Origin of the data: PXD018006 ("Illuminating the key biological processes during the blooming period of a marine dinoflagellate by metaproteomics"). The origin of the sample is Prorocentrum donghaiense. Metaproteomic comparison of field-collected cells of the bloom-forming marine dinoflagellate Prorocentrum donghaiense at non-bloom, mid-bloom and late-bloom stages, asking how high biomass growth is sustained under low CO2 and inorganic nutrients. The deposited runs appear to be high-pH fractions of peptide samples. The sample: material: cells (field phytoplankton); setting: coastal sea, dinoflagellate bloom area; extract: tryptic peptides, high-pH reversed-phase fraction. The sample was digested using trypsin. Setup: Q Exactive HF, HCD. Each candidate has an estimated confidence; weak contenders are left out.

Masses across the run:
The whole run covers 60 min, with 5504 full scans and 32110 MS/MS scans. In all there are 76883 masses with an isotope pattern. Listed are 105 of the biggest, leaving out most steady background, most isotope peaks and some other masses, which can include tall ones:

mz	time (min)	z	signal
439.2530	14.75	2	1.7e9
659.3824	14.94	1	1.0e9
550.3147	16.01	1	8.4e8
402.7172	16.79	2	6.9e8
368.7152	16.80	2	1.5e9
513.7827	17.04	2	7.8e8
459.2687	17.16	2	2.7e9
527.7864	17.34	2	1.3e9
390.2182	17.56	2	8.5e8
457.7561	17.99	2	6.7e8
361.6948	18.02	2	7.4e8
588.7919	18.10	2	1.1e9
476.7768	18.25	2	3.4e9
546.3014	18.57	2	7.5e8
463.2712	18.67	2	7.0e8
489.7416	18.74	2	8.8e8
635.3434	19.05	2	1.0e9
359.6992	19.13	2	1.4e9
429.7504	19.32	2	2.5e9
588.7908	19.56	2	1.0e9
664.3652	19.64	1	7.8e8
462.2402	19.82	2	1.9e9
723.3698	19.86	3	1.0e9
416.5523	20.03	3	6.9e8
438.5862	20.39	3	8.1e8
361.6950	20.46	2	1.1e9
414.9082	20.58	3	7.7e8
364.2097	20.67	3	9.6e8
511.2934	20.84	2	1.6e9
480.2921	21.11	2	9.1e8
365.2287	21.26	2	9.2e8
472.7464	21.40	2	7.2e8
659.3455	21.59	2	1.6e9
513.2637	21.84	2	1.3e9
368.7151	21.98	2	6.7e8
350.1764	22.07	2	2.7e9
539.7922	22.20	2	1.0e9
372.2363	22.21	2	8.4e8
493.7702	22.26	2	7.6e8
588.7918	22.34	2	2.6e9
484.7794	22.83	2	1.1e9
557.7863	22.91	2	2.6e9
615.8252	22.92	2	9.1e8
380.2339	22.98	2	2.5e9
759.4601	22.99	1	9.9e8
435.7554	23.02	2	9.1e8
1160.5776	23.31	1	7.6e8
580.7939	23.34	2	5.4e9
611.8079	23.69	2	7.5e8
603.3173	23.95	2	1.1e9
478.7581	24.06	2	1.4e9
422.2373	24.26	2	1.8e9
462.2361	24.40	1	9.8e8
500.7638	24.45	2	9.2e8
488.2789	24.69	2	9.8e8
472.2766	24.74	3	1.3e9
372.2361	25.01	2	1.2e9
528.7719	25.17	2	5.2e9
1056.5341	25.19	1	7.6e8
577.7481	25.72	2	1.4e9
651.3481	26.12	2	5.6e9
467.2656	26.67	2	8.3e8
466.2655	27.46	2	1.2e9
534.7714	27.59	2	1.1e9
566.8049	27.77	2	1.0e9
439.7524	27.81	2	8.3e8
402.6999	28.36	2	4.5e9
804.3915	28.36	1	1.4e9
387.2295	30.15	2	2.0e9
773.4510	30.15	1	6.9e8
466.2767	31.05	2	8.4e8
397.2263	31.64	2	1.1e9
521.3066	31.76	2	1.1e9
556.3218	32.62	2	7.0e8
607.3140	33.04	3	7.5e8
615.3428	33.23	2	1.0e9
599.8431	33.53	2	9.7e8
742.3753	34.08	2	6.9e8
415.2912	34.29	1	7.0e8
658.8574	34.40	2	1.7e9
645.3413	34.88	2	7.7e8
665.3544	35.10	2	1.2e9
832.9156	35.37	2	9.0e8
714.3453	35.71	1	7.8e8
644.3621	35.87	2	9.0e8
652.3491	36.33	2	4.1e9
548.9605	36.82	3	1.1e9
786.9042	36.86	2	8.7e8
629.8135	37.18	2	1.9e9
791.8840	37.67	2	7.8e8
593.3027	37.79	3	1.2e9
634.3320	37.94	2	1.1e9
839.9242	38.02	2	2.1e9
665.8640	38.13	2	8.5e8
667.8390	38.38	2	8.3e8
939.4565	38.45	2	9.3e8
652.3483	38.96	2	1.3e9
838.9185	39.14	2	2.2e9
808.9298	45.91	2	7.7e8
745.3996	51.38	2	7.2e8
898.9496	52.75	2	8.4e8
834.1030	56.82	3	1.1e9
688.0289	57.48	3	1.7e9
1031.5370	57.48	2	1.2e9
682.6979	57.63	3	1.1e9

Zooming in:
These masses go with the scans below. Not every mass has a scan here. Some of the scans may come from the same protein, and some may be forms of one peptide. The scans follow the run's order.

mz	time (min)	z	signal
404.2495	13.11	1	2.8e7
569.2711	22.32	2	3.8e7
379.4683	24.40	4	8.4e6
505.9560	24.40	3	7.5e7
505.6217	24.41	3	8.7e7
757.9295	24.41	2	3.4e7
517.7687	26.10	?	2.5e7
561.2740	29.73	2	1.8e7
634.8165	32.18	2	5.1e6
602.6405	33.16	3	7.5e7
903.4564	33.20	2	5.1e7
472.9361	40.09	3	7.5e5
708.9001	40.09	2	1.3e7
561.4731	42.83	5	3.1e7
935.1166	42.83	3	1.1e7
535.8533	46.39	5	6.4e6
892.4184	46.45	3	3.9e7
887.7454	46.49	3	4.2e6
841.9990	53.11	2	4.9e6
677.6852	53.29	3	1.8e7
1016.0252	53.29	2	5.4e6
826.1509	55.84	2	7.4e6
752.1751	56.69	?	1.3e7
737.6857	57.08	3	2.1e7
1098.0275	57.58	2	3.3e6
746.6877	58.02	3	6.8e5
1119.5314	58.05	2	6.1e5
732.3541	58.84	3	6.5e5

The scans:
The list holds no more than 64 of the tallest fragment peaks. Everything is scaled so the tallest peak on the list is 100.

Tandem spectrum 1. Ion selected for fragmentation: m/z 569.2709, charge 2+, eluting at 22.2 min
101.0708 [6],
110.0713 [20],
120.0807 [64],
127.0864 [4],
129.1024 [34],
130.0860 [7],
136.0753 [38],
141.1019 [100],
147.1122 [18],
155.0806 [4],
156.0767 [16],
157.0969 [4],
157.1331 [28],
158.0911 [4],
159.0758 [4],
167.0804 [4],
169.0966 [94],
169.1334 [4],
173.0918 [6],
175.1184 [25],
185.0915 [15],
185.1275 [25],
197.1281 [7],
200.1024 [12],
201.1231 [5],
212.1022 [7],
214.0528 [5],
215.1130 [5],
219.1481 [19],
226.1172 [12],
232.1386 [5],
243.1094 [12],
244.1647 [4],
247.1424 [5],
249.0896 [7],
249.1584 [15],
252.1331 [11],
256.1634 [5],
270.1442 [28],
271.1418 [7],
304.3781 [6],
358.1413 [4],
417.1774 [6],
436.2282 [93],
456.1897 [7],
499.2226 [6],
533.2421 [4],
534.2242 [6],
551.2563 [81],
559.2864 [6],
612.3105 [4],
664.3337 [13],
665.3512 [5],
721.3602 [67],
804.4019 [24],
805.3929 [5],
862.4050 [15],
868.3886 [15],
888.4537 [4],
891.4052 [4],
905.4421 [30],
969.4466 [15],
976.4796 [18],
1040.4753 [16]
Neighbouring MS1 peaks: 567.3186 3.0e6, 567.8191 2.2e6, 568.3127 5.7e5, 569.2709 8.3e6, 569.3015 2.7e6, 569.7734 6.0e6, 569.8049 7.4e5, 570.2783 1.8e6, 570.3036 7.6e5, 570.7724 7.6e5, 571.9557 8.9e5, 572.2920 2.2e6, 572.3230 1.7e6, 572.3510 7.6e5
Leading candidate: PATM(+15.99)GIN(+0.98)GFGR
Est. probability: 99%
Runners-up: nothing close
Source protein: Glyceraldehyde-3-phosphate dehydrogenase (PCOR1329_LOCUS39799, A0ABN9TLY5, Prorocentrum cordatum)
Annotation:
120.0807	immonium F
141.1019	a2
155.0806	internal-AT-H2O
158.0911	y1-NH3
169.0966	b2
173.0918	internal-AT
175.1184	y1
215.1130	y2-NH3
232.1386	y2
249.0896	internal-TM(+15.99)
252.1331	b3-H2O
270.1442	b3
417.1774	b4
436.2282	y4
456.1897	b5-H2O
534.2242	y5-NH3
551.2563	y5
664.3337	y6
721.3602	y7
804.4019	y8-CH4SO
868.3886	y8
905.4421	y9-CH4SO
969.4466	y9
976.4796	y10-CH4SO
1040.4753	y10

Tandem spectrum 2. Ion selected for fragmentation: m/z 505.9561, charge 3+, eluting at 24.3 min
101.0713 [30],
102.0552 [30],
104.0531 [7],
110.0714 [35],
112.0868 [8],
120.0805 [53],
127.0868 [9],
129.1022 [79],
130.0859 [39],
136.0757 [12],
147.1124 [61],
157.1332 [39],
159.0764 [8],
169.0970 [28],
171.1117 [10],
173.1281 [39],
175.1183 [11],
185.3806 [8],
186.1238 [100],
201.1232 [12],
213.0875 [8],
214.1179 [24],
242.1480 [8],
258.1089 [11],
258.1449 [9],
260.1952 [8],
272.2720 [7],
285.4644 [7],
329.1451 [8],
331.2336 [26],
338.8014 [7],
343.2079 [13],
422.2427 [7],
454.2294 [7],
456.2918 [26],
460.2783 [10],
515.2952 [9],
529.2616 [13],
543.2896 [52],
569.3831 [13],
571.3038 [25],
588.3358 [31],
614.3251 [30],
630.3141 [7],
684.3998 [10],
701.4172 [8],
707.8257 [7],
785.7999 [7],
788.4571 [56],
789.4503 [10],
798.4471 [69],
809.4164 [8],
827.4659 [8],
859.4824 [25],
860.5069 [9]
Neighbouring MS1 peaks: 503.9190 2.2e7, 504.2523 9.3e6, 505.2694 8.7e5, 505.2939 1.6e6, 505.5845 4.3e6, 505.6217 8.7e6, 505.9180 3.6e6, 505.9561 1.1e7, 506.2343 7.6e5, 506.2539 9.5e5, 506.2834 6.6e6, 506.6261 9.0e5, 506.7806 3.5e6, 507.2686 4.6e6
Leading candidate: RKEEIASLQEALK picked at isotope +1
Est. probability: 99%
Runners-up: nothing close
Source protein: Uncharacterized protein (PCOR1329_LOCUS66653, A0ABN9WES9, Prorocentrum cordatum)
Annotation:
101.0713	immonium Q
102.0552	immonium E
112.0868	immonium R-NH3
129.1022	y1-H2O
130.0859	y1-NH3
147.1124	y1
260.1952	y2
329.1451	internal-QEA
331.2336	y3
460.2783	y4
515.2952	a4
543.2896	b4
571.3038	y5-NH3
588.3358	y5
684.3998	y6-NH3
701.4172	y6
788.4571	y7
859.4824	y8

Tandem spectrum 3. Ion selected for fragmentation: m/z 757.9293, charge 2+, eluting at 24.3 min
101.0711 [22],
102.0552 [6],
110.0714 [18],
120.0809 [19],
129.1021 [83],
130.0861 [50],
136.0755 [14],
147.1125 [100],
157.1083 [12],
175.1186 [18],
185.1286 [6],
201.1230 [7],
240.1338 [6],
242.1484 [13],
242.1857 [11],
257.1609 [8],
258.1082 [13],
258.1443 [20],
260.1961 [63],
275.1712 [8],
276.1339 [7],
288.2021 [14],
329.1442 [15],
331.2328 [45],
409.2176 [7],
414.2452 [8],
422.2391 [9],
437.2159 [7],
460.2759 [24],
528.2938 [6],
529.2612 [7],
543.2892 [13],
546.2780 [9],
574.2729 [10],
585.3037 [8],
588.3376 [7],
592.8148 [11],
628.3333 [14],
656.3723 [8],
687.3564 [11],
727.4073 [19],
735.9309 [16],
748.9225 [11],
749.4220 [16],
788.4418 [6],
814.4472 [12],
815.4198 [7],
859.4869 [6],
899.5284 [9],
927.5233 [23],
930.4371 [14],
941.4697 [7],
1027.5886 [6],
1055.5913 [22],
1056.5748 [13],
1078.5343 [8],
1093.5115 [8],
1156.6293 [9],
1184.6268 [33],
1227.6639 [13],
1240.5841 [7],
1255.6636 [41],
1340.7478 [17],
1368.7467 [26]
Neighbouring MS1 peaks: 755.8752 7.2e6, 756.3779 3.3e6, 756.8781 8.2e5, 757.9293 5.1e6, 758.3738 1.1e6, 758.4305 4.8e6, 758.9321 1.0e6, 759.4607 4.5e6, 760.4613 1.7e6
Leading candidate: RKEEIASLQEALK
Est. probability: 99%
Runners-up: nothing close
Source protein: Uncharacterized protein (PCOR1329_LOCUS66653, A0ABN9WES9, Prorocentrum cordatum)
Annotation:
101.0711	immonium Q
102.0552	immonium E
129.1021	y1-H2O
130.0861	y1-NH3
147.1125	y1
185.1286	internal-IA
201.1230	internal-SL
240.1338	internal-KE-H2O
242.1484	internal-LQ
242.1857	y2-H2O
258.1082	internal-QE
258.1443	internal-KE
260.1961	y2
329.1442	internal-QEA
331.2328	y3
414.2452	b3
460.2759	y4
528.2938	b9^2+
543.2892	b4
588.3376	y5
592.8148	b10^2+
628.3333	b11^2+
656.3723	b5
727.4073	b6
748.9225	precursor-H2O^2+
749.4220	precursor-NH3^2+
788.4418	y7
814.4472	b7
859.4869	y8
899.5284	a8
927.5233	b8
1027.5886	a9
1055.5913	b9
1156.6293	a10
1184.6268	b10
1227.6639	a11
1255.6636	b11
1340.7478	y12-H2O
1368.7467	b12

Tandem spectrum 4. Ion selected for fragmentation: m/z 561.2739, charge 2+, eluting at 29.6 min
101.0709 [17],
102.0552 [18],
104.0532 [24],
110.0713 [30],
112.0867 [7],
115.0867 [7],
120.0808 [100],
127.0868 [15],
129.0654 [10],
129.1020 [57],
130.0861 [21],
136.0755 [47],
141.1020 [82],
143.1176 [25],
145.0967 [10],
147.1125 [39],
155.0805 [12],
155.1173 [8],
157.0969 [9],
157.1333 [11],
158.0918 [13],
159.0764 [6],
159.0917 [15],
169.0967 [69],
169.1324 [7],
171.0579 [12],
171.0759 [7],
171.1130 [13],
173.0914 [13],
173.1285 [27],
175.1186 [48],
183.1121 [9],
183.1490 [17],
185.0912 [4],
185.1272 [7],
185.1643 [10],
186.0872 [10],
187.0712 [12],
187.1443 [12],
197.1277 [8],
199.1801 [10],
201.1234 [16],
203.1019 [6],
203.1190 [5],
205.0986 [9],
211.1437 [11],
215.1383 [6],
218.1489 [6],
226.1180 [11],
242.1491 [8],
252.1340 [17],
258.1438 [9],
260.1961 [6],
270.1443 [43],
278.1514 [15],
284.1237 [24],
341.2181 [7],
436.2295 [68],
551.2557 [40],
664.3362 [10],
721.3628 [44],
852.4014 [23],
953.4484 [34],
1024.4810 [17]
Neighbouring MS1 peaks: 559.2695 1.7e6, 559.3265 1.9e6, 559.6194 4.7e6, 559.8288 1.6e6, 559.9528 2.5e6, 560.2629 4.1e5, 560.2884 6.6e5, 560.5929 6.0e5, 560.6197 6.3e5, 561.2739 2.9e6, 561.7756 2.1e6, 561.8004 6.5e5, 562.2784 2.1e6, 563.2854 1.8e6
Compared with scan 1, this peptide measures about 15.99 Da lighter. Shared peaks include that scan's b2, b3, y1, y4, y5, y6 and y7. Moved by the same mass: that scan's y8 to 852.4014, y9 to 953.4484, y10 to 1024.4810.
Leading candidate: PATMGIN(+0.98)GFGR
Est. probability: 99%
Runners-up: nothing close
Source protein: Glyceraldehyde-3-phosphate dehydrogenase (PCOR1329_LOCUS39799, A0ABN9TLY5, Prorocentrum cordatum)
Annotation:
104.0532	immonium M
112.0867	immonium R-NH3
120.0808	immonium F
141.1020	a2
143.1176	internal-GI-CO
145.0967	internal-AT-CO
155.0805	internal-AT-H2O
158.0918	y1-NH3
169.0967	b2
171.1130	internal-GI
173.0914	internal-AT
175.1186	y1
205.0986	internal-GF
242.1491	a3
252.1340	b3-H2O
270.1443	b3
436.2295	y4
551.2557	y5
664.3362	y6
721.3628	y7
852.4014	y8
953.4484	y9
1024.4810	y10

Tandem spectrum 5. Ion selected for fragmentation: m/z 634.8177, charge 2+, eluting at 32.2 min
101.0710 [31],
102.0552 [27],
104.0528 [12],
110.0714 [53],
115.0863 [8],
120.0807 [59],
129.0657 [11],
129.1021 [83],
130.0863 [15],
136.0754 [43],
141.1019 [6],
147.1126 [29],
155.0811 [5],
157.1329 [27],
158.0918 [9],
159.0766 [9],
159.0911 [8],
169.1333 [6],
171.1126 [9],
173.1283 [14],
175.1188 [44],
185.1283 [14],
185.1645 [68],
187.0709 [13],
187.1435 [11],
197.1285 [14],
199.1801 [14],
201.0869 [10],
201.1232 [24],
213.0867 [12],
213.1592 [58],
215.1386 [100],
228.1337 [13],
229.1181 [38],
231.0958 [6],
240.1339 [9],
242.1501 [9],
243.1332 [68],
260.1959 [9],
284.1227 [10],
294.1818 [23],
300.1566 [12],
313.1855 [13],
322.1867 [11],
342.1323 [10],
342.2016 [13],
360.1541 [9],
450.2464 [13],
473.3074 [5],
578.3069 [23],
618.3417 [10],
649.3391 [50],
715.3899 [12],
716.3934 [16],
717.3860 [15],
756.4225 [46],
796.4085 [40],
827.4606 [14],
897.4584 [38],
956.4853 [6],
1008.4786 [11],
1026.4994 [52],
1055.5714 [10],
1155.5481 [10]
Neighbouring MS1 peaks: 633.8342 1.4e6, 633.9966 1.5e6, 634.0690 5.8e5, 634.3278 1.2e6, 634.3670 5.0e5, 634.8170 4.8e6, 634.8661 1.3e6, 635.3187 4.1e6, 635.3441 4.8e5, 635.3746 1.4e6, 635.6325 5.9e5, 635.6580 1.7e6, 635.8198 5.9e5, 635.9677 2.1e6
Leading candidate: LEETFAQQFR
Est. probability: 99%
Runners-up: nothing close
Source protein: RAP domain-containing protein (PCOR1329_LOCUS49663, A0ABN9UP32, Prorocentrum cordatum)
Annotation:
101.0710	immonium Q
102.0552	immonium E
120.0807	immonium F
158.0918	y1-NH3
175.1188	y1
215.1386	a2
243.1332	b2
322.1867	y2
450.2464	y3
578.3069	y4
649.3391	y5
796.4085	y6
897.4584	y7
1008.4786	y8-H2O
1026.4994	y8
1155.5481	y9

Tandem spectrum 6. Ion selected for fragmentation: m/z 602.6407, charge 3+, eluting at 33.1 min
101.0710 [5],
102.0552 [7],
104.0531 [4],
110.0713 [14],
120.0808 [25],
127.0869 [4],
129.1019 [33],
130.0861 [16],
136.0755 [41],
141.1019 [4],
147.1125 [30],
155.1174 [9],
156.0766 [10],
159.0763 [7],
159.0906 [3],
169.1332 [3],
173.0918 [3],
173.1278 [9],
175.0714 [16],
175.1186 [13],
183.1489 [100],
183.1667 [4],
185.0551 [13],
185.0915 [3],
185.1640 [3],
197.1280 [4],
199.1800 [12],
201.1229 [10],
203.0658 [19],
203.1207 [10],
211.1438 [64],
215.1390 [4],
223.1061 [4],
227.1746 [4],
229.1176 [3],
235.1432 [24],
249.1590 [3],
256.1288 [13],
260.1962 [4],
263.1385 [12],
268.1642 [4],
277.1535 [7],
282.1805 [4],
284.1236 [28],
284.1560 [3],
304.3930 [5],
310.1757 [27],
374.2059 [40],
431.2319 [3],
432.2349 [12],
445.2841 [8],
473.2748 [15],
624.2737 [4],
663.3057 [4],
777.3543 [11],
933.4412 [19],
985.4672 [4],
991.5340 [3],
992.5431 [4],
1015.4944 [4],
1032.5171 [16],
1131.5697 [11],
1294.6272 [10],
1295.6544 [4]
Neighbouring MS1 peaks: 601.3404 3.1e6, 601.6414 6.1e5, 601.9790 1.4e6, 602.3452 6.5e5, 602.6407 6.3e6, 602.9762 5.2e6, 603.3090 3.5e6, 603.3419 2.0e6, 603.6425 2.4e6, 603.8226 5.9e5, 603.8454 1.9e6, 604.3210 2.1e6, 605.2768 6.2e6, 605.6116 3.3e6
Leading candidate: DSVPIYVVGVNHSEYK
Est. probability: 99%
Runners-up: nothing close
Source protein: Glyceraldehyde-3-phosphate dehydrogenase (PCOR1329_LOCUS39799, A0ABN9TLY5, Prorocentrum cordatum)
Annotation:
102.0552	immonium E
110.0713	immonium H
129.1019	y1-H2O
130.0861	y1-NH3
136.0755	immonium Y
147.1125	y1
175.0714	a2
185.0551	b2-H2O
203.0658	b2
284.1236	b3-H2O
310.1757	y2
374.2059	internal-PIY
473.2748	internal-VPIY
663.3057	y5
777.3543	y6
933.4412	y8
1015.4944	y9-NH3
1032.5171	y9
1131.5697	y10
1294.6272	y11

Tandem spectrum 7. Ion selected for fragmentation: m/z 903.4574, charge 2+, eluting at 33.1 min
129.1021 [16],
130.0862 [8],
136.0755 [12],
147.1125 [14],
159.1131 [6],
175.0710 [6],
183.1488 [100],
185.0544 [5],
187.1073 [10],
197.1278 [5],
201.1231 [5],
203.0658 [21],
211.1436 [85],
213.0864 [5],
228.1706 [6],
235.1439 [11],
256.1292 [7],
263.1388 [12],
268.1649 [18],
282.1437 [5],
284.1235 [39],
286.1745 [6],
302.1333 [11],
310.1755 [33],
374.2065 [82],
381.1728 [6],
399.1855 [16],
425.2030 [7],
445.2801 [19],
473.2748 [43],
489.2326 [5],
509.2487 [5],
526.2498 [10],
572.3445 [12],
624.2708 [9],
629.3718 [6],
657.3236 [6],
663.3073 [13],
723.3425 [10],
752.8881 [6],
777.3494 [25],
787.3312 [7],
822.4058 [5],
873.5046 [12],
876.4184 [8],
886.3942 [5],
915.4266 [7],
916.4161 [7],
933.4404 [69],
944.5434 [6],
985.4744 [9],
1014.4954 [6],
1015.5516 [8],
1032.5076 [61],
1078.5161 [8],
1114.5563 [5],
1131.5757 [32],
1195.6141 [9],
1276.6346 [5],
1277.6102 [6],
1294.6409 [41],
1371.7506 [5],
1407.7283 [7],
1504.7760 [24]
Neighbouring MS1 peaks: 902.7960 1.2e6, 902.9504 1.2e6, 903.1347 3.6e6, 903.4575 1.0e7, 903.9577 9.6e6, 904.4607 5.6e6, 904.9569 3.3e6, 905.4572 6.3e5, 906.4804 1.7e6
Same neutral mass as scan 6, at another charge and at about the same time. Recurring here: scan 6's y1, y2, y5, y6, y8, y9, y10 and y11.
Leading candidate: DSVPIYVVGVNHSEYK
Est. probability: 99%
Runners-up: nothing close
Source protein: Glyceraldehyde-3-phosphate dehydrogenase (PCOR1329_LOCUS39799, A0ABN9TLY5, Prorocentrum cordatum)
Annotation:
129.1021	y1-H2O
130.0862	y1-NH3
136.0755	immonium Y
147.1125	y1
159.1131	internal-SV-CO
175.0710	a2
183.1488	internal-PI-CO
185.0544	b2-H2O
187.1073	internal-SV
197.1278	internal-VP
203.0658	b2
211.1436	internal-PI
235.1439	internal-YV-CO
263.1388	internal-YV
284.1235	b3-H2O
302.1333	b3
310.1755	y2
374.2065	internal-PIY
381.1728	b4-H2O
399.1855	b4
473.2748	internal-VPIY
526.2498	y4
572.3445	internal-PIYVV
657.3236	b6-H2O
663.3073	y5
752.8881	y13^2+
777.3494	y6
876.4184	y7
915.4266	y8-H2O
916.4161	y8-NH3
933.4404	y8
1014.4954	y9-H2O
1032.5076	y9
1114.5563	y10-NH3
1131.5757	y10
1276.6346	y11-H2O
1277.6102	y11-NH3
1294.6409	y11
1407.7283	y12
1504.7760	y13

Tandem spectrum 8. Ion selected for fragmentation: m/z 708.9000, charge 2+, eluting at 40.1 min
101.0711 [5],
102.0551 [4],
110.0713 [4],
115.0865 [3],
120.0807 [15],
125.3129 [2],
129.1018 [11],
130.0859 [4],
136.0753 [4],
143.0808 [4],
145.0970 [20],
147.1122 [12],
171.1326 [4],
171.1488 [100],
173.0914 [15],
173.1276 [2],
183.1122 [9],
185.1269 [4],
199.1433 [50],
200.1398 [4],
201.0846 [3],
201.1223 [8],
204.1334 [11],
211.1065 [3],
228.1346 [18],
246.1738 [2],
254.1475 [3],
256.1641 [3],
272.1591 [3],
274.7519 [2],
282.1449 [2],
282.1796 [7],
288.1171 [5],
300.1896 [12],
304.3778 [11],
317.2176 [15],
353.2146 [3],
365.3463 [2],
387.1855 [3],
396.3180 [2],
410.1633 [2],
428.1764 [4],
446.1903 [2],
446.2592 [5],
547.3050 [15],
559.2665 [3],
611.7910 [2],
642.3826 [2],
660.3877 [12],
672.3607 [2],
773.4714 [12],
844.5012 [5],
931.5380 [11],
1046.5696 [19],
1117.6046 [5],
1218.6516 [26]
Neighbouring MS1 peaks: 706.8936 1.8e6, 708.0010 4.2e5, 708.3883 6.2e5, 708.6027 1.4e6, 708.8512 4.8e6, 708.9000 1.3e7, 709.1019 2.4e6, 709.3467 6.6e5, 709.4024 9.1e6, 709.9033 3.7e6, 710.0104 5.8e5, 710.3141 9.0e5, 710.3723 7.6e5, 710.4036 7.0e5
Leading candidate: VVTADSAILTELGK
Est. probability: 99%
Runners-up: nothing close
Source protein: Uncharacterized protein (PCOR1329_LOCUS6393, A0ABN9PVG4, Prorocentrum cordatum)
Annotation:
102.0551	immonium E
129.1018	y1-H2O
130.0859	y1-NH3
145.0970	internal-TA-CO
147.1122	y1
171.1488	a2
173.0914	internal-TA
173.1276	internal-VT-CO
183.1122	internal-VT-H2O
185.1269	internal-AI
199.1433	b2
201.1223	internal-VT
204.1334	y2
254.1475	internal-VTA-H2O
272.1591	internal-VTA
282.1796	b3-H2O
288.1171	internal-TAD
300.1896	b3
317.2176	y3
353.2146	b4-H2O
387.1855	internal-VTAD
446.2592	y4
547.3050	y5
642.3826	y6-H2O
660.3877	y6
773.4714	y7
844.5012	y8
931.5380	y9
1046.5696	y10
1117.6046	y11
1218.6516	y12

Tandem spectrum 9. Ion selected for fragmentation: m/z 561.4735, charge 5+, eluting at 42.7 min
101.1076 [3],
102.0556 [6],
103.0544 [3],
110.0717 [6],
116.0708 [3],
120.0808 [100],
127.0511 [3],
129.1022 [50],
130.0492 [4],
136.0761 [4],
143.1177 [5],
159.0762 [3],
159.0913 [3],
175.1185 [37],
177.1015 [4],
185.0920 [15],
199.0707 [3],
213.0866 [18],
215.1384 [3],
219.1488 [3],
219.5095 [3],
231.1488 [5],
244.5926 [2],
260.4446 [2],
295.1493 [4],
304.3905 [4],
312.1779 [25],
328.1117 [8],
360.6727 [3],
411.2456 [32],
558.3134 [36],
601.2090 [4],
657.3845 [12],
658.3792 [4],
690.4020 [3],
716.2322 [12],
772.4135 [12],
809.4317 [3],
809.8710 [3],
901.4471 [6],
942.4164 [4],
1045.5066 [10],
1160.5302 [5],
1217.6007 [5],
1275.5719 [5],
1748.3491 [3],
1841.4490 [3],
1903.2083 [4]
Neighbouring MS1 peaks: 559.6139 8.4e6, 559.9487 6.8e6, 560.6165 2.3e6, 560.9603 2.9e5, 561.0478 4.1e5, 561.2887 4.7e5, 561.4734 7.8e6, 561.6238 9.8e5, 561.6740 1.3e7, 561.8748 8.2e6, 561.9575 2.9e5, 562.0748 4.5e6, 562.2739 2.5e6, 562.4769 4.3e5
Leading candidate: no peptide assigned

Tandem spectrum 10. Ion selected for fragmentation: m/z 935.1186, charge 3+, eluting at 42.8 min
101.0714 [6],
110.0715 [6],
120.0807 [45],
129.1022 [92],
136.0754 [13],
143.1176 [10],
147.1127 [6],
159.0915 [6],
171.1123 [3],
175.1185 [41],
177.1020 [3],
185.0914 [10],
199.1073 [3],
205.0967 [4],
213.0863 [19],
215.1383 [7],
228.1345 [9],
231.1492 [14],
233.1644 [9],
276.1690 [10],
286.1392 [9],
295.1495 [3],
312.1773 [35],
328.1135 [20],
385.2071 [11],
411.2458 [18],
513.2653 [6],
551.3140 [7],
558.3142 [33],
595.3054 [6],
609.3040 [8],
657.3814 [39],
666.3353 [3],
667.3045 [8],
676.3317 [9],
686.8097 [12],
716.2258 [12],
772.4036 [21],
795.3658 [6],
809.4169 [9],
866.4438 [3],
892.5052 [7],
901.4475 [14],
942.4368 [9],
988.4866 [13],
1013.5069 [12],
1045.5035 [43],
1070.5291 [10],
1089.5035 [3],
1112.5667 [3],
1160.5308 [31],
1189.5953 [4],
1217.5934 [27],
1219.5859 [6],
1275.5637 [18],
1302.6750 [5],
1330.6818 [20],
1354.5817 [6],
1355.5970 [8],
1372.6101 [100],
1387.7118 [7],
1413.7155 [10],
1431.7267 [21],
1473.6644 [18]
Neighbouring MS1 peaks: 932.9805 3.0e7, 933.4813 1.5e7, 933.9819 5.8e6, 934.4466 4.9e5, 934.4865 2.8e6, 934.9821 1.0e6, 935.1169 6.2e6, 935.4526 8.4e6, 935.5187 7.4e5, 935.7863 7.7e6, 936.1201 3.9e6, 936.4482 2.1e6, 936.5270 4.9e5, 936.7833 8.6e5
Leading candidate: no confident match

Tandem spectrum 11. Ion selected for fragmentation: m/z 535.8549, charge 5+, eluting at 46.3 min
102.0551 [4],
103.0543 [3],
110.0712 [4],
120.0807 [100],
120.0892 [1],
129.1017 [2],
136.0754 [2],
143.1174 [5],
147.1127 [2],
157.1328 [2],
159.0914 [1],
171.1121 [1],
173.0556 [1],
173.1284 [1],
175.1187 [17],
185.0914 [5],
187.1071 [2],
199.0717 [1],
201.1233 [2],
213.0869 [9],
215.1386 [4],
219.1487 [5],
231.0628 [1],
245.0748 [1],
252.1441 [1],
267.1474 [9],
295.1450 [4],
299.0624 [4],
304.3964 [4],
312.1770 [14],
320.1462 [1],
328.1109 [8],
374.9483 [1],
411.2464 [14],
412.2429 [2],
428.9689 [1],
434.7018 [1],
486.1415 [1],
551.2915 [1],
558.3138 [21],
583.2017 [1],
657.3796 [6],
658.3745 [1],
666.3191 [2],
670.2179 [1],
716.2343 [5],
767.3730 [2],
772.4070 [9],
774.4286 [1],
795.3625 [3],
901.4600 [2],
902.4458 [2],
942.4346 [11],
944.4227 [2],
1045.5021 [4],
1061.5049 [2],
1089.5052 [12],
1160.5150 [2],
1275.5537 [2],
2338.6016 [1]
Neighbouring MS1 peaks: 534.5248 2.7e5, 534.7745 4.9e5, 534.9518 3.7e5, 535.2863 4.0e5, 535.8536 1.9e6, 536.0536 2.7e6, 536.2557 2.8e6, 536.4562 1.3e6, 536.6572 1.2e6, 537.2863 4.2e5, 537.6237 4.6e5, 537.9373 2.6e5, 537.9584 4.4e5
Leading candidate: no peptide assigned

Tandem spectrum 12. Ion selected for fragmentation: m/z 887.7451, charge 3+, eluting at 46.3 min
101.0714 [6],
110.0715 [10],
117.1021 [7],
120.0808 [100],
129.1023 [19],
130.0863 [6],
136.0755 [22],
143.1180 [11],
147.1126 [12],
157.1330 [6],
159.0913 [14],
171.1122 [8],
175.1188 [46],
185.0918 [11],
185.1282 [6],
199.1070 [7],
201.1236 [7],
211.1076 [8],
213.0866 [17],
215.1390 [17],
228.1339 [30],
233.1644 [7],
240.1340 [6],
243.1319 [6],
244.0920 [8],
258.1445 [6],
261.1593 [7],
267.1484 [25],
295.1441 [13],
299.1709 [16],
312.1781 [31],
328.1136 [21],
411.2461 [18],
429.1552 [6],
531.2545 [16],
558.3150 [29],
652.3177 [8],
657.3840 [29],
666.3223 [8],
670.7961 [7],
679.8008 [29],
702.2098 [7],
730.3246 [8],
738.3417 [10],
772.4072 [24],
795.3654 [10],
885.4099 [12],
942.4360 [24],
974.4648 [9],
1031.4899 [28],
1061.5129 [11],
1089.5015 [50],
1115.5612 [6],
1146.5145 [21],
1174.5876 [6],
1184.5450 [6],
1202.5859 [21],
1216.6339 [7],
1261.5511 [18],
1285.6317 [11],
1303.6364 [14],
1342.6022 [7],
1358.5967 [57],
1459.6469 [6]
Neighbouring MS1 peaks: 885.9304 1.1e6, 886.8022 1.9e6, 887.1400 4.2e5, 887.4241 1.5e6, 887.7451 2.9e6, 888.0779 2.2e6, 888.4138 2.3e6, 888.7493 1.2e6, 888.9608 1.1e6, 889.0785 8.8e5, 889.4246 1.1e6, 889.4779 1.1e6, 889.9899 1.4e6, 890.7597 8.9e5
Leading candidate: FFED(+14.02)KGFGFITPDDGSDDVFVHR
Est. probability: 35%
Runners-up: FFE(+14.02)DKGFGFITPDDGSDDVFVHR (30%); FFEDK(+14.02)GFGFITPDDGSDDVFVHR (20%)
Localization is not certain.
Source protein: CSD domain-containing protein (PCOR1329_LOCUS83225, A0ABN9Y7M0, Prorocentrum cordatum)
Annotation for the leading candidate:
110.0715	immonium H
120.0808	immonium F
171.1122	internal-TP-CO
175.1188	y1
185.0918	internal-PD-CO
199.1070	internal-TP
213.0866	internal-PD
215.1390	internal-IT
233.1644	internal-FI-CO
258.1445	internal-D(+14.02)K
261.1593	internal-FI
267.1484	a2
295.1441	b2
312.1781	y2
328.1136	internal-PDD
411.2461	y3
558.3150	y4
652.3177	b11^2+
657.3840	y5
670.7961	y12-H2O^2+
679.8008	y12^2+
730.3246	y13^2+
738.3417	b6
772.4072	y6
885.4099	b7
942.4360	b8
974.4648	y8
1031.4899	y9
1061.5129	a9
1089.5015	b9
1146.5145	y10
1174.5876	a10
1202.5859	b10
1261.5511	y11
1285.6317	b11-H2O
1303.6364	b11
1358.5967	y12
1459.6469	y13

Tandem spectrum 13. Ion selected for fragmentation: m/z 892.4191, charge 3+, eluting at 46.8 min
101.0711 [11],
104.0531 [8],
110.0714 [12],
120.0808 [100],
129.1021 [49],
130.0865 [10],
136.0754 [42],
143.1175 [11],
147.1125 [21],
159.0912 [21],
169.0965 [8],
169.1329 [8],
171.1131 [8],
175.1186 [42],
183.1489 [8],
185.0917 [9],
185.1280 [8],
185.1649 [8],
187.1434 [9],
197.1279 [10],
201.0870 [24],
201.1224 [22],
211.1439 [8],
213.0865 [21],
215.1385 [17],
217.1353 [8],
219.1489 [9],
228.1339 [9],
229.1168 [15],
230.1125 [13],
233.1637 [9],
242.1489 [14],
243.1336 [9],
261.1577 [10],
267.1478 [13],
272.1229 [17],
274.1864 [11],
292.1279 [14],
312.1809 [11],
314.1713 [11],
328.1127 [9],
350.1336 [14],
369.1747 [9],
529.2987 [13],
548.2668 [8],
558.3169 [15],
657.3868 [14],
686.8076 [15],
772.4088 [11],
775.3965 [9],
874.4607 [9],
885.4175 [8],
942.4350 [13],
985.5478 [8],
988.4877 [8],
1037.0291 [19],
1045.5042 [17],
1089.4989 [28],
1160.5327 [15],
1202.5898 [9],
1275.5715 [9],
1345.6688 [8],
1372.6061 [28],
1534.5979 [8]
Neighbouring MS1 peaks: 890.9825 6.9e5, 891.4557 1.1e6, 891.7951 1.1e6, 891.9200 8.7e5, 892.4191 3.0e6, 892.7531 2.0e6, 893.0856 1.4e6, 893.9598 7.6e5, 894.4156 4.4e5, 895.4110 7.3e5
Leading candidate: no reliable match

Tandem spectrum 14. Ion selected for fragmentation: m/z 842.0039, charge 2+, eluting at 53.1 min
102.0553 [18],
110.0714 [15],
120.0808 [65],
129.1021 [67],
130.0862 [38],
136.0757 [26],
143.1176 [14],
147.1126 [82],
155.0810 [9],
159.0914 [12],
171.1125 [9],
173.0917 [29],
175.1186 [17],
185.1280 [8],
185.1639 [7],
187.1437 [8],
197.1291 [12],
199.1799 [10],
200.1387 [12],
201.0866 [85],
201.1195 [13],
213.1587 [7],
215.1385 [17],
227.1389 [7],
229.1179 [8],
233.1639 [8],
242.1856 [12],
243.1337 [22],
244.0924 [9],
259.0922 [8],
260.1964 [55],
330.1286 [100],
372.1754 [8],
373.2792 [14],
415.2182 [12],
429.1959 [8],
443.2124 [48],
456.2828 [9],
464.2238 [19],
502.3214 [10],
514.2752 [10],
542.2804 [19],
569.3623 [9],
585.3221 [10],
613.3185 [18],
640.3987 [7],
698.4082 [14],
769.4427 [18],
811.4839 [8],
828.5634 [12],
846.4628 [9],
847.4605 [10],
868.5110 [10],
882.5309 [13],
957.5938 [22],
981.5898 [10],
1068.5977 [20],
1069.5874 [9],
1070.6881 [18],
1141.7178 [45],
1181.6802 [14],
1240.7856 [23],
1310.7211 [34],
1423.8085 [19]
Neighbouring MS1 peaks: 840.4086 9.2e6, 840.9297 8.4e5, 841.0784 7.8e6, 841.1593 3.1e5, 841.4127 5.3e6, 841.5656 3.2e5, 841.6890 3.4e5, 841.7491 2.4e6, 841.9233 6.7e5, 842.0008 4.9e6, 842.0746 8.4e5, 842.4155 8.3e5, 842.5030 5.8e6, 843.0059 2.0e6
Leading candidate: AEELVAVE(+14.02)K(+14.02)AIEIIK
Est. probability: 35%
Runners-up: nothing close
Source protein: Uncharacterized protein (PCOR1329_LOCUS66653, A0ABN9WES9, Prorocentrum cordatum), if the peptide is right
Annotation:
102.0553	immonium E
129.1021	y1-H2O
130.0862	y1-NH3
143.1176	internal-VA-CO
147.1126	y1
171.1125	internal-VA
173.0917	a2
185.1280	internal-AI
185.1639	internal-LV-CO
201.0866	b2
213.1587	internal-LV
215.1385	internal-EL-CO
242.1856	y2-H2O
243.1337	internal-EL
259.0922	internal-EE
260.1964	y2
330.1286	b3
372.1754	internal-EEL
373.2792	y3
415.2182	a4
443.2124	b4
456.2828	internal-AVE(+14.02)K(+14.02)
502.3214	y4
542.2804	b5
585.3221	a6
613.3185	b6
1068.5977	b10
1070.6881	y9
1141.7178	y10
1181.6802	b11
1240.7856	y11
1310.7211	b12
1423.8085	b13

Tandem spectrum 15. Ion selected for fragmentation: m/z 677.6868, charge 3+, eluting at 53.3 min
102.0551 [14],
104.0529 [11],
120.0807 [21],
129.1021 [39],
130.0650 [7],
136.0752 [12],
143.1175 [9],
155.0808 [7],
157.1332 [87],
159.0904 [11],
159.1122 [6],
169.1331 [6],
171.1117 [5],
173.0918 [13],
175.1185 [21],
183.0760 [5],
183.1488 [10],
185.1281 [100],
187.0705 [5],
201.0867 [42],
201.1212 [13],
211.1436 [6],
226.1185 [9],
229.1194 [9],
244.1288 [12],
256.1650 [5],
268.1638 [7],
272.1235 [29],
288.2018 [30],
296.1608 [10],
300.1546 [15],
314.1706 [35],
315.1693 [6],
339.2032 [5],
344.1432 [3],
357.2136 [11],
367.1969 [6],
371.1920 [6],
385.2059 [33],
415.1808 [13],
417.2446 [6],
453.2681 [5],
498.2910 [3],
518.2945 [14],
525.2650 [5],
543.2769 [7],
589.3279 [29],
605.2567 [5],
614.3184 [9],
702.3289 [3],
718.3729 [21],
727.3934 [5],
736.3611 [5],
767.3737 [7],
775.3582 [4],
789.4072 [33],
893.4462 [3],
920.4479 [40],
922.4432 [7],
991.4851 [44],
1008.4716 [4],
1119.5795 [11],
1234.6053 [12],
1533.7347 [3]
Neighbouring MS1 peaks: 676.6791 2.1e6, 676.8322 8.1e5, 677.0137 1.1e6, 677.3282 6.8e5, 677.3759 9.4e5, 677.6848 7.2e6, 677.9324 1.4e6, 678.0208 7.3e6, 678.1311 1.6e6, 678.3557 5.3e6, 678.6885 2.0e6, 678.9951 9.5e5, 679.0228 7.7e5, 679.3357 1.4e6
Leading candidate: unassigned

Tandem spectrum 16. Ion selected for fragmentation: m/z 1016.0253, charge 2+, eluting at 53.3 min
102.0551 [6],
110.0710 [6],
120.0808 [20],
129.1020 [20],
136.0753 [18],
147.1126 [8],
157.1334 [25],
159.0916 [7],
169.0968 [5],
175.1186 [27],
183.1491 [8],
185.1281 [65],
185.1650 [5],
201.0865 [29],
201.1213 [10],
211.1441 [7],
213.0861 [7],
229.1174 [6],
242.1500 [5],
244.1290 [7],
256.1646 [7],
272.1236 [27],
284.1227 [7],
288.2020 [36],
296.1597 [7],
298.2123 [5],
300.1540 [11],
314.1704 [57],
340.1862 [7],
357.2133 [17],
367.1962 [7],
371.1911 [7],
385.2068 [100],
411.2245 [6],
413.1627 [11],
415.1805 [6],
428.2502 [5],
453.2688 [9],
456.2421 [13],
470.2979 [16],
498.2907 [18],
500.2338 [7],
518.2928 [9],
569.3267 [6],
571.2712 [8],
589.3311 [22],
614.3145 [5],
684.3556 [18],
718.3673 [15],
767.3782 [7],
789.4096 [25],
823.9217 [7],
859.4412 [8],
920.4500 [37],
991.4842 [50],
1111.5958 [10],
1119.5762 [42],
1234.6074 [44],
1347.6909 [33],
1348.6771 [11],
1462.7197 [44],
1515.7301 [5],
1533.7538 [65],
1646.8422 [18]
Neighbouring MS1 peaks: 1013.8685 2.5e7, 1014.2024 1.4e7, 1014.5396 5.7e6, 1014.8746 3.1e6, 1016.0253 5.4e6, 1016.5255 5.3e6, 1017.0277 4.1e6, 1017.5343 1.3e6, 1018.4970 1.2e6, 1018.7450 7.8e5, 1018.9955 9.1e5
Leading candidate: not identified

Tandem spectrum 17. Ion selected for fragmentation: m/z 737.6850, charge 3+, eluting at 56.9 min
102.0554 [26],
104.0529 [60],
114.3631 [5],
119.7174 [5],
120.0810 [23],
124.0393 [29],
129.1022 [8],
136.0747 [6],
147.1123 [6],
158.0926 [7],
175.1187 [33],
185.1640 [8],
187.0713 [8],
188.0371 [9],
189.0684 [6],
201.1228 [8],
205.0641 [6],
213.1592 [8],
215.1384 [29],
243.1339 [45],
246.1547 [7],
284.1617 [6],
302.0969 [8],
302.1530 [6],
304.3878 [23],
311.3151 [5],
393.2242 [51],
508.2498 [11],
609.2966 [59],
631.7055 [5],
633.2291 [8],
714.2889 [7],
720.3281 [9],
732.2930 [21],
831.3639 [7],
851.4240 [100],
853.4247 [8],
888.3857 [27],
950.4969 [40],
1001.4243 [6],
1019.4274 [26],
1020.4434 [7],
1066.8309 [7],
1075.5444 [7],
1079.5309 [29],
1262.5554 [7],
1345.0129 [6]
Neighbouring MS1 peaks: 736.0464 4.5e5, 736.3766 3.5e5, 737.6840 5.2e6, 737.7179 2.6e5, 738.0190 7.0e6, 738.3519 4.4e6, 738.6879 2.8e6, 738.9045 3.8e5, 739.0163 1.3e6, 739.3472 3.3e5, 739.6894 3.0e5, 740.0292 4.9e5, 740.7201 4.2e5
Leading candidate: GM(+15.99)GGEAGGVVGMLEVIETDFAR
Est. probability: 99%
Runners-up: nothing close
Source protein: a variant or close relative of Uncharacterized protein (PCOR1329_LOCUS66653, A0ABN9WES9, Prorocentrum cordatum)
Annotation:
102.0554	immonium E
104.0529	immonium M
120.0810	immonium F
158.0926	y1-NH3
175.1187	y1
185.1640	internal-VI-CO
187.0713	internal-GE
189.0684	internal-GM
205.0641	b2
213.1592	internal-VI
215.1384	internal-LE-CO
243.1339	internal-LE
246.1547	y2
302.1530	internal-GML
393.2242	y3
508.2498	y4
609.2966	y5
633.2291	b8
714.2889	b9-H2O
720.3281	y6-H2O
732.2930	b9
831.3639	b10
851.4240	y7
888.3857	b11
950.4969	y8
1001.4243	b12-H2O
1019.4274	b12
1079.5309	y9

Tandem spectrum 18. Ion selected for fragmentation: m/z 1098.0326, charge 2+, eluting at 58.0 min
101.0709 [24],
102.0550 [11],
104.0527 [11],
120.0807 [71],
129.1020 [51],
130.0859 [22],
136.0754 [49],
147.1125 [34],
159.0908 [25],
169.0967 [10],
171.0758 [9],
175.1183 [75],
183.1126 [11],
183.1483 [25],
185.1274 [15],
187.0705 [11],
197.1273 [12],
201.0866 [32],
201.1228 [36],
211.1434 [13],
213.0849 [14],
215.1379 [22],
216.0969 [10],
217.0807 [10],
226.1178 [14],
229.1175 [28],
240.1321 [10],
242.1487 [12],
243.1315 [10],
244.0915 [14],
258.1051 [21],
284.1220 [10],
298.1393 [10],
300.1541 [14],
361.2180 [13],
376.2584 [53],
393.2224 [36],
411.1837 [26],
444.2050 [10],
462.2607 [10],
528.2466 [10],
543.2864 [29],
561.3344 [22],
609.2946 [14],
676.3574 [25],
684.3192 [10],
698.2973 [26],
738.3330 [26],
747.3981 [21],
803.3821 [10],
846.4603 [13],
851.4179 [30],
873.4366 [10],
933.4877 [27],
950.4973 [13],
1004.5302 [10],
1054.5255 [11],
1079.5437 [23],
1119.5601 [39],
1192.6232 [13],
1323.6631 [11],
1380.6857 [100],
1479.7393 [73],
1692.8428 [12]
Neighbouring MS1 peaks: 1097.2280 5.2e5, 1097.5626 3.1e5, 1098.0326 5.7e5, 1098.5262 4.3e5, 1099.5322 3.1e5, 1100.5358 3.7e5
Compared with scan 17, this peptide measures about 15.98 Da lighter. Recurring here: that scan's y1, y3, y5, y7, y8 and y9.
Leading candidate: GMGGEAGGVVGMLEVIETDFAR
Est. probability: 90%
Runners-up: nothing close
Source protein: a variant or close relative of Uncharacterized protein (PCOR1329_LOCUS66653, A0ABN9WES9, Prorocentrum cordatum)
Annotation:
102.0550	immonium E
104.0527	immonium M
120.0807	immonium F
175.1183	y1
244.0915	internal-GGE
258.1051	internal-GEA
393.2224	y3
609.2946	y5
698.2973	b9-H2O
738.3330	y6
851.4179	y7
873.4366	y17-H2O^2+
950.4973	y8
1079.5437	y9
1192.6232	y10
1323.6631	y11
1380.6857	y12
1479.7393	y13
1692.8428	y16

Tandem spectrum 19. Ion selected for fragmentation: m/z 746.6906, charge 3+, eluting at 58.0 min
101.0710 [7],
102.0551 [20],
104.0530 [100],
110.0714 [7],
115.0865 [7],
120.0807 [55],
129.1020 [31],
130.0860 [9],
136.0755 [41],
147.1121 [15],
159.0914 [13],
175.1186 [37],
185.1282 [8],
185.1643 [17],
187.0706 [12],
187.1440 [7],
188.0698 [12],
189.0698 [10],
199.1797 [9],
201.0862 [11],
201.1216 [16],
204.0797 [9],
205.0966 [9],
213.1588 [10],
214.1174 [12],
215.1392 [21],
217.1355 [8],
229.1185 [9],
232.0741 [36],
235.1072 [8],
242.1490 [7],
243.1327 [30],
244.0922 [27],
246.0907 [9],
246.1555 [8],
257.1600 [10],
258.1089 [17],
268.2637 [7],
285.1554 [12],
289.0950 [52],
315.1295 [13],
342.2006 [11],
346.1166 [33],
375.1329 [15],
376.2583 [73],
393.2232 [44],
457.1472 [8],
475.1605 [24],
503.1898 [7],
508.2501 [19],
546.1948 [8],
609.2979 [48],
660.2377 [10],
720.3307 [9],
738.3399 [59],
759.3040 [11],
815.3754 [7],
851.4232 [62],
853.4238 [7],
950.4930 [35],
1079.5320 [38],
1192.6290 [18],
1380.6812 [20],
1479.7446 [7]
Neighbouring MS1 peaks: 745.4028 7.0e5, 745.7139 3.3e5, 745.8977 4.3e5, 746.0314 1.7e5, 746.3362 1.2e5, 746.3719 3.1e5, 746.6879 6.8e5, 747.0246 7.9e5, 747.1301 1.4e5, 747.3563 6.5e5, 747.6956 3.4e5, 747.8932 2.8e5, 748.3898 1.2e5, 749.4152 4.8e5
Compared with scan 18, this peptide measures about 43.00 Da heavier. Shared peaks include scan 18's y3, y5, y6, y7, y8, y9, y12 and y13.
Leading candidate: (+43.01)-GMGGEAGGVVGMLEVIETDFAR
Est. probability: 90%
Runners-up: nothing close
Source protein: a variant or close relative of Uncharacterized protein (PCOR1329_LOCUS66653, A0ABN9WES9, Prorocentrum cordatum)
Annotation:
102.0551	immonium E
104.0530	immonium M
120.0807	immonium F
175.1186	y1
185.1643	internal-VI-CO
187.0706	internal-GE
189.0698	internal-MG
201.0862	internal-EA
201.1216	internal-EV-CO
204.0797	a2
213.1588	internal-VI
214.1174	internal-GGV
215.1392	internal-LE-CO
229.1185	internal-EV
232.0741	b2
243.1327	internal-LE
244.0922	internal-GGE
246.0907	internal-MGG
246.1555	y2
258.1089	internal-GEA
285.1554	internal-AGGV
289.0950	b3
315.1295	internal-GGEA
342.2006	internal-LEV
346.1166	b4
375.1329	internal-MGGE
393.2232	y3
457.1472	b5-H2O
475.1605	b5
508.2501	y4
546.1948	b6
609.2979	y5
660.2377	b8
720.3307	y6-H2O
738.3399	y6
759.3040	b9
851.4232	y7
950.4930	y8
1079.5320	y9
1380.6812	y12
1479.7446	y13

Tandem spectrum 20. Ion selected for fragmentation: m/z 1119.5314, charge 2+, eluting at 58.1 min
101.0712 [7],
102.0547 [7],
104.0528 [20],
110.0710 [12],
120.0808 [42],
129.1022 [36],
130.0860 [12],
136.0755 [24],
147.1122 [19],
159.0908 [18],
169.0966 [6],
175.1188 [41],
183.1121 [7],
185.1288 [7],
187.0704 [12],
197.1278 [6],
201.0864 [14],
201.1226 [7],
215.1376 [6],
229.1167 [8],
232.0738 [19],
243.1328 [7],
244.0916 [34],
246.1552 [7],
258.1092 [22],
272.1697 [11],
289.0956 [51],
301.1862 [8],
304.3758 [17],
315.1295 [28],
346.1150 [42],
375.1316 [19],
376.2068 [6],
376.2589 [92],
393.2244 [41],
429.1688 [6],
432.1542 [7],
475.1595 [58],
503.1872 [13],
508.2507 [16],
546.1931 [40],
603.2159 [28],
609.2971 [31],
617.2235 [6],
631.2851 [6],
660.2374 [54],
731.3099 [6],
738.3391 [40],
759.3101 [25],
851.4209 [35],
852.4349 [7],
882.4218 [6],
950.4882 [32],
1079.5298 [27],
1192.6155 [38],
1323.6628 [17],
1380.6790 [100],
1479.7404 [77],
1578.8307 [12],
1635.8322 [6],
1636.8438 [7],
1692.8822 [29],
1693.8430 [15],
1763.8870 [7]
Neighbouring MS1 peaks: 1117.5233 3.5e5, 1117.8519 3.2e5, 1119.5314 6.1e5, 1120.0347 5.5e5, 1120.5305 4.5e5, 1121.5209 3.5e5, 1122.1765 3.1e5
Same neutral mass as scan 19, in a different charge state and at about the same time. The peaks in common include that scan's y4, y5, y6, y7, y8, y9, y12 and y13.
Leading candidate: (+43.01)-GMGGEAGGVVGMLEVIETDFAR
Est. probability: 90%
Runners-up: nothing close
Source protein: a variant or close relative of Uncharacterized protein (PCOR1329_LOCUS66653, A0ABN9WES9, Prorocentrum cordatum)
Annotation:
102.0547	immonium E
104.0528	immonium M
120.0808	immonium F
175.1188	y1
187.0704	internal-GE
201.0864	internal-EA
201.1226	internal-EV-CO
215.1376	internal-LE-CO
229.1167	internal-EV
232.0738	b2
243.1328	internal-LE
244.0916	internal-GGE
246.1552	y2
258.1092	internal-GEA
289.0956	b3
315.1295	internal-GGEA
346.1150	b4
375.1316	internal-MGGE
393.2244	y3
475.1595	b5
508.2507	y4
546.1931	b6
603.2159	b7
609.2971	y5
660.2374	b8
731.3099	a9
738.3391	y6
759.3101	b9
851.4209	y7
950.4882	y8
1079.5298	y9
1192.6155	y10
1323.6628	y11
1380.6790	y12
1479.7404	y13
1578.8307	y14
1635.8322	y15
1636.8438	y15 M+1
1763.8870	y17

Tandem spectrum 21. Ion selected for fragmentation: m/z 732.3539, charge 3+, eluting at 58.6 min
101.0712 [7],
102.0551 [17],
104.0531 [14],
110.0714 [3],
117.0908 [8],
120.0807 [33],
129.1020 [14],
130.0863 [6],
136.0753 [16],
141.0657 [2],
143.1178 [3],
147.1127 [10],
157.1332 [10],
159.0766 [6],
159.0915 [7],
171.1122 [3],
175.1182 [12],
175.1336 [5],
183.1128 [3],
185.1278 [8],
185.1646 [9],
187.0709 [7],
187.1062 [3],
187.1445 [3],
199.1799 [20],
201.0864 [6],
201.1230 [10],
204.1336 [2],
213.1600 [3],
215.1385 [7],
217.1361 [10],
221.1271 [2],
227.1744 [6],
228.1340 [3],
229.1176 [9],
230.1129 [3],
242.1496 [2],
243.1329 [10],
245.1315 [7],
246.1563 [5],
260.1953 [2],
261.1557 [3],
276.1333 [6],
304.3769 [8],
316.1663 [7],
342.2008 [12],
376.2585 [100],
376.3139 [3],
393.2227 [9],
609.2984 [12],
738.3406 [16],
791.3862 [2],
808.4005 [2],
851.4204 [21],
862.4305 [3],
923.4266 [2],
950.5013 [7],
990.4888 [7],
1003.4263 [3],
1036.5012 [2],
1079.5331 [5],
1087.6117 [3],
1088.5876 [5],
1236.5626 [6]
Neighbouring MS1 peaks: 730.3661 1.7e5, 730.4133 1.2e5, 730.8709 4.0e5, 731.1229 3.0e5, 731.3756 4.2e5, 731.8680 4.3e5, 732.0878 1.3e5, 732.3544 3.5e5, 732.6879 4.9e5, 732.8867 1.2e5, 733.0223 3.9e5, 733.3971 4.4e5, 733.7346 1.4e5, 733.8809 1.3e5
The same neutral mass as scan 18, at another charge. Shared peaks include scan 18's y1, y3, y5, y6, y7, y8 and y9.
Leading candidate: GMGGEAGGVVGMLEVIETDFAR
Est. probability: 90%
Runners-up: nothing close
Source protein: a variant or close relative of Uncharacterized protein (PCOR1329_LOCUS66653, A0ABN9WES9, Prorocentrum cordatum)
Annotation:
102.0551	immonium E
104.0531	immonium M
120.0807	immonium F
175.1182	y1
246.1563	y2
342.2008	internal-LEV
393.2227	y3
609.2984	y5
738.3406	y6
851.4204	y7
950.5013	y8
1003.4263	b12
1079.5331	y9

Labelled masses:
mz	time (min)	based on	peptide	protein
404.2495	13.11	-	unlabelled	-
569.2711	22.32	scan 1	PATM(+15.99)GIN(+0.98)GFGR	Glyceraldehyde-3-phosphate dehydrogenase (A0ABN9TLY5)
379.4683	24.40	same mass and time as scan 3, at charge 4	RKEEIASLQEALK	Uncharacterized protein (A0ABN9WES9)
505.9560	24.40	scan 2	RKEEIASLQEALK picked at isotope +1	Uncharacterized protein (A0ABN9WES9)
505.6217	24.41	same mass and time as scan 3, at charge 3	RKEEIASLQEALK	Uncharacterized protein (A0ABN9WES9)
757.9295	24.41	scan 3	RKEEIASLQEALK	Uncharacterized protein (A0ABN9WES9)
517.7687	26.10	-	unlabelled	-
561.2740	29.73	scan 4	PATMGIN(+0.98)GFGR	Glyceraldehyde-3-phosphate dehydrogenase (A0ABN9TLY5)
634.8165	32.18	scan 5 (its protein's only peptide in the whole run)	LEETFAQQFR	RAP domain-containing protein (A0ABN9UP32) (rests on one peptide)
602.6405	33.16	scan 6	DSVPIYVVGVNHSEYK	Glyceraldehyde-3-phosphate dehydrogenase (A0ABN9TLY5)
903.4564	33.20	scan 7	DSVPIYVVGVNHSEYK	Glyceraldehyde-3-phosphate dehydrogenase (A0ABN9TLY5)
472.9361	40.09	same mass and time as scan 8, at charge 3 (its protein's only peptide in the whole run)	VVTADSAILTELGK	Uncharacterized protein (A0ABN9PVG4) (rests on one peptide)
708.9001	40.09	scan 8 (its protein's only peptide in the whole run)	VVTADSAILTELGK	Uncharacterized protein (A0ABN9PVG4) (rests on one peptide)
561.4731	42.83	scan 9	unlabelled	-
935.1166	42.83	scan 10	unlabelled	-
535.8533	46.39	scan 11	unlabelled	-
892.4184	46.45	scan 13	unlabelled	-
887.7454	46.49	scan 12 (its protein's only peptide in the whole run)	FFED(+14.02)KGFGFITPDDGSDDVFVHR (site uncertain)	CSD domain-containing protein (A0ABN9Y7M0) (rests on one peptide)
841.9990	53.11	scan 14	AEELVAVE(+14.02)K(+14.02)AIEIIK (only a guess)	Uncharacterized protein (A0ABN9WES9), if the peptide is right
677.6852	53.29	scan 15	unlabelled	-
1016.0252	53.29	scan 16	unlabelled	-
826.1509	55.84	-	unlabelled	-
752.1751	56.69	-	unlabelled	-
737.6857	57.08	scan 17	GM(+15.99)GGEAGGVVGMLEVIETDFAR	a variant or close relative of Uncharacterized protein (A0ABN9WES9)
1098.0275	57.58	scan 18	GMGGEAGGVVGMLEVIETDFAR	a variant or close relative of Uncharacterized protein (A0ABN9WES9)
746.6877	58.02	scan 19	(+43.01)-GMGGEAGGVVGMLEVIETDFAR	a variant or close relative of Uncharacterized protein (A0ABN9WES9)
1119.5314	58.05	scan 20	(+43.01)-GMGGEAGGVVGMLEVIETDFAR	a variant or close relative of Uncharacterized protein (A0ABN9WES9)
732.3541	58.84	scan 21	GMGGEAGGVVGMLEVIETDFAR	a variant or close relative of Uncharacterized protein (A0ABN9WES9)

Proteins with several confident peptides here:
- Scans 1, 4, 6 and 7: 2 peptides of Glyceraldehyde-3-phosphate dehydrogenase (PCOR1329_LOCUS39799, A0ABN9TLY5, Prorocentrum cordatum). These scans cover residues 2-12 and 130-145 of its 343 residues.
- Scans 2, 3, 17, 18, 19, 20 and 21: 2 peptides of Uncharacterized protein (PCOR1329_LOCUS66653, A0ABN9WES9, Prorocentrum cordatum) or of its close relatives. Scan 14 may belong here too.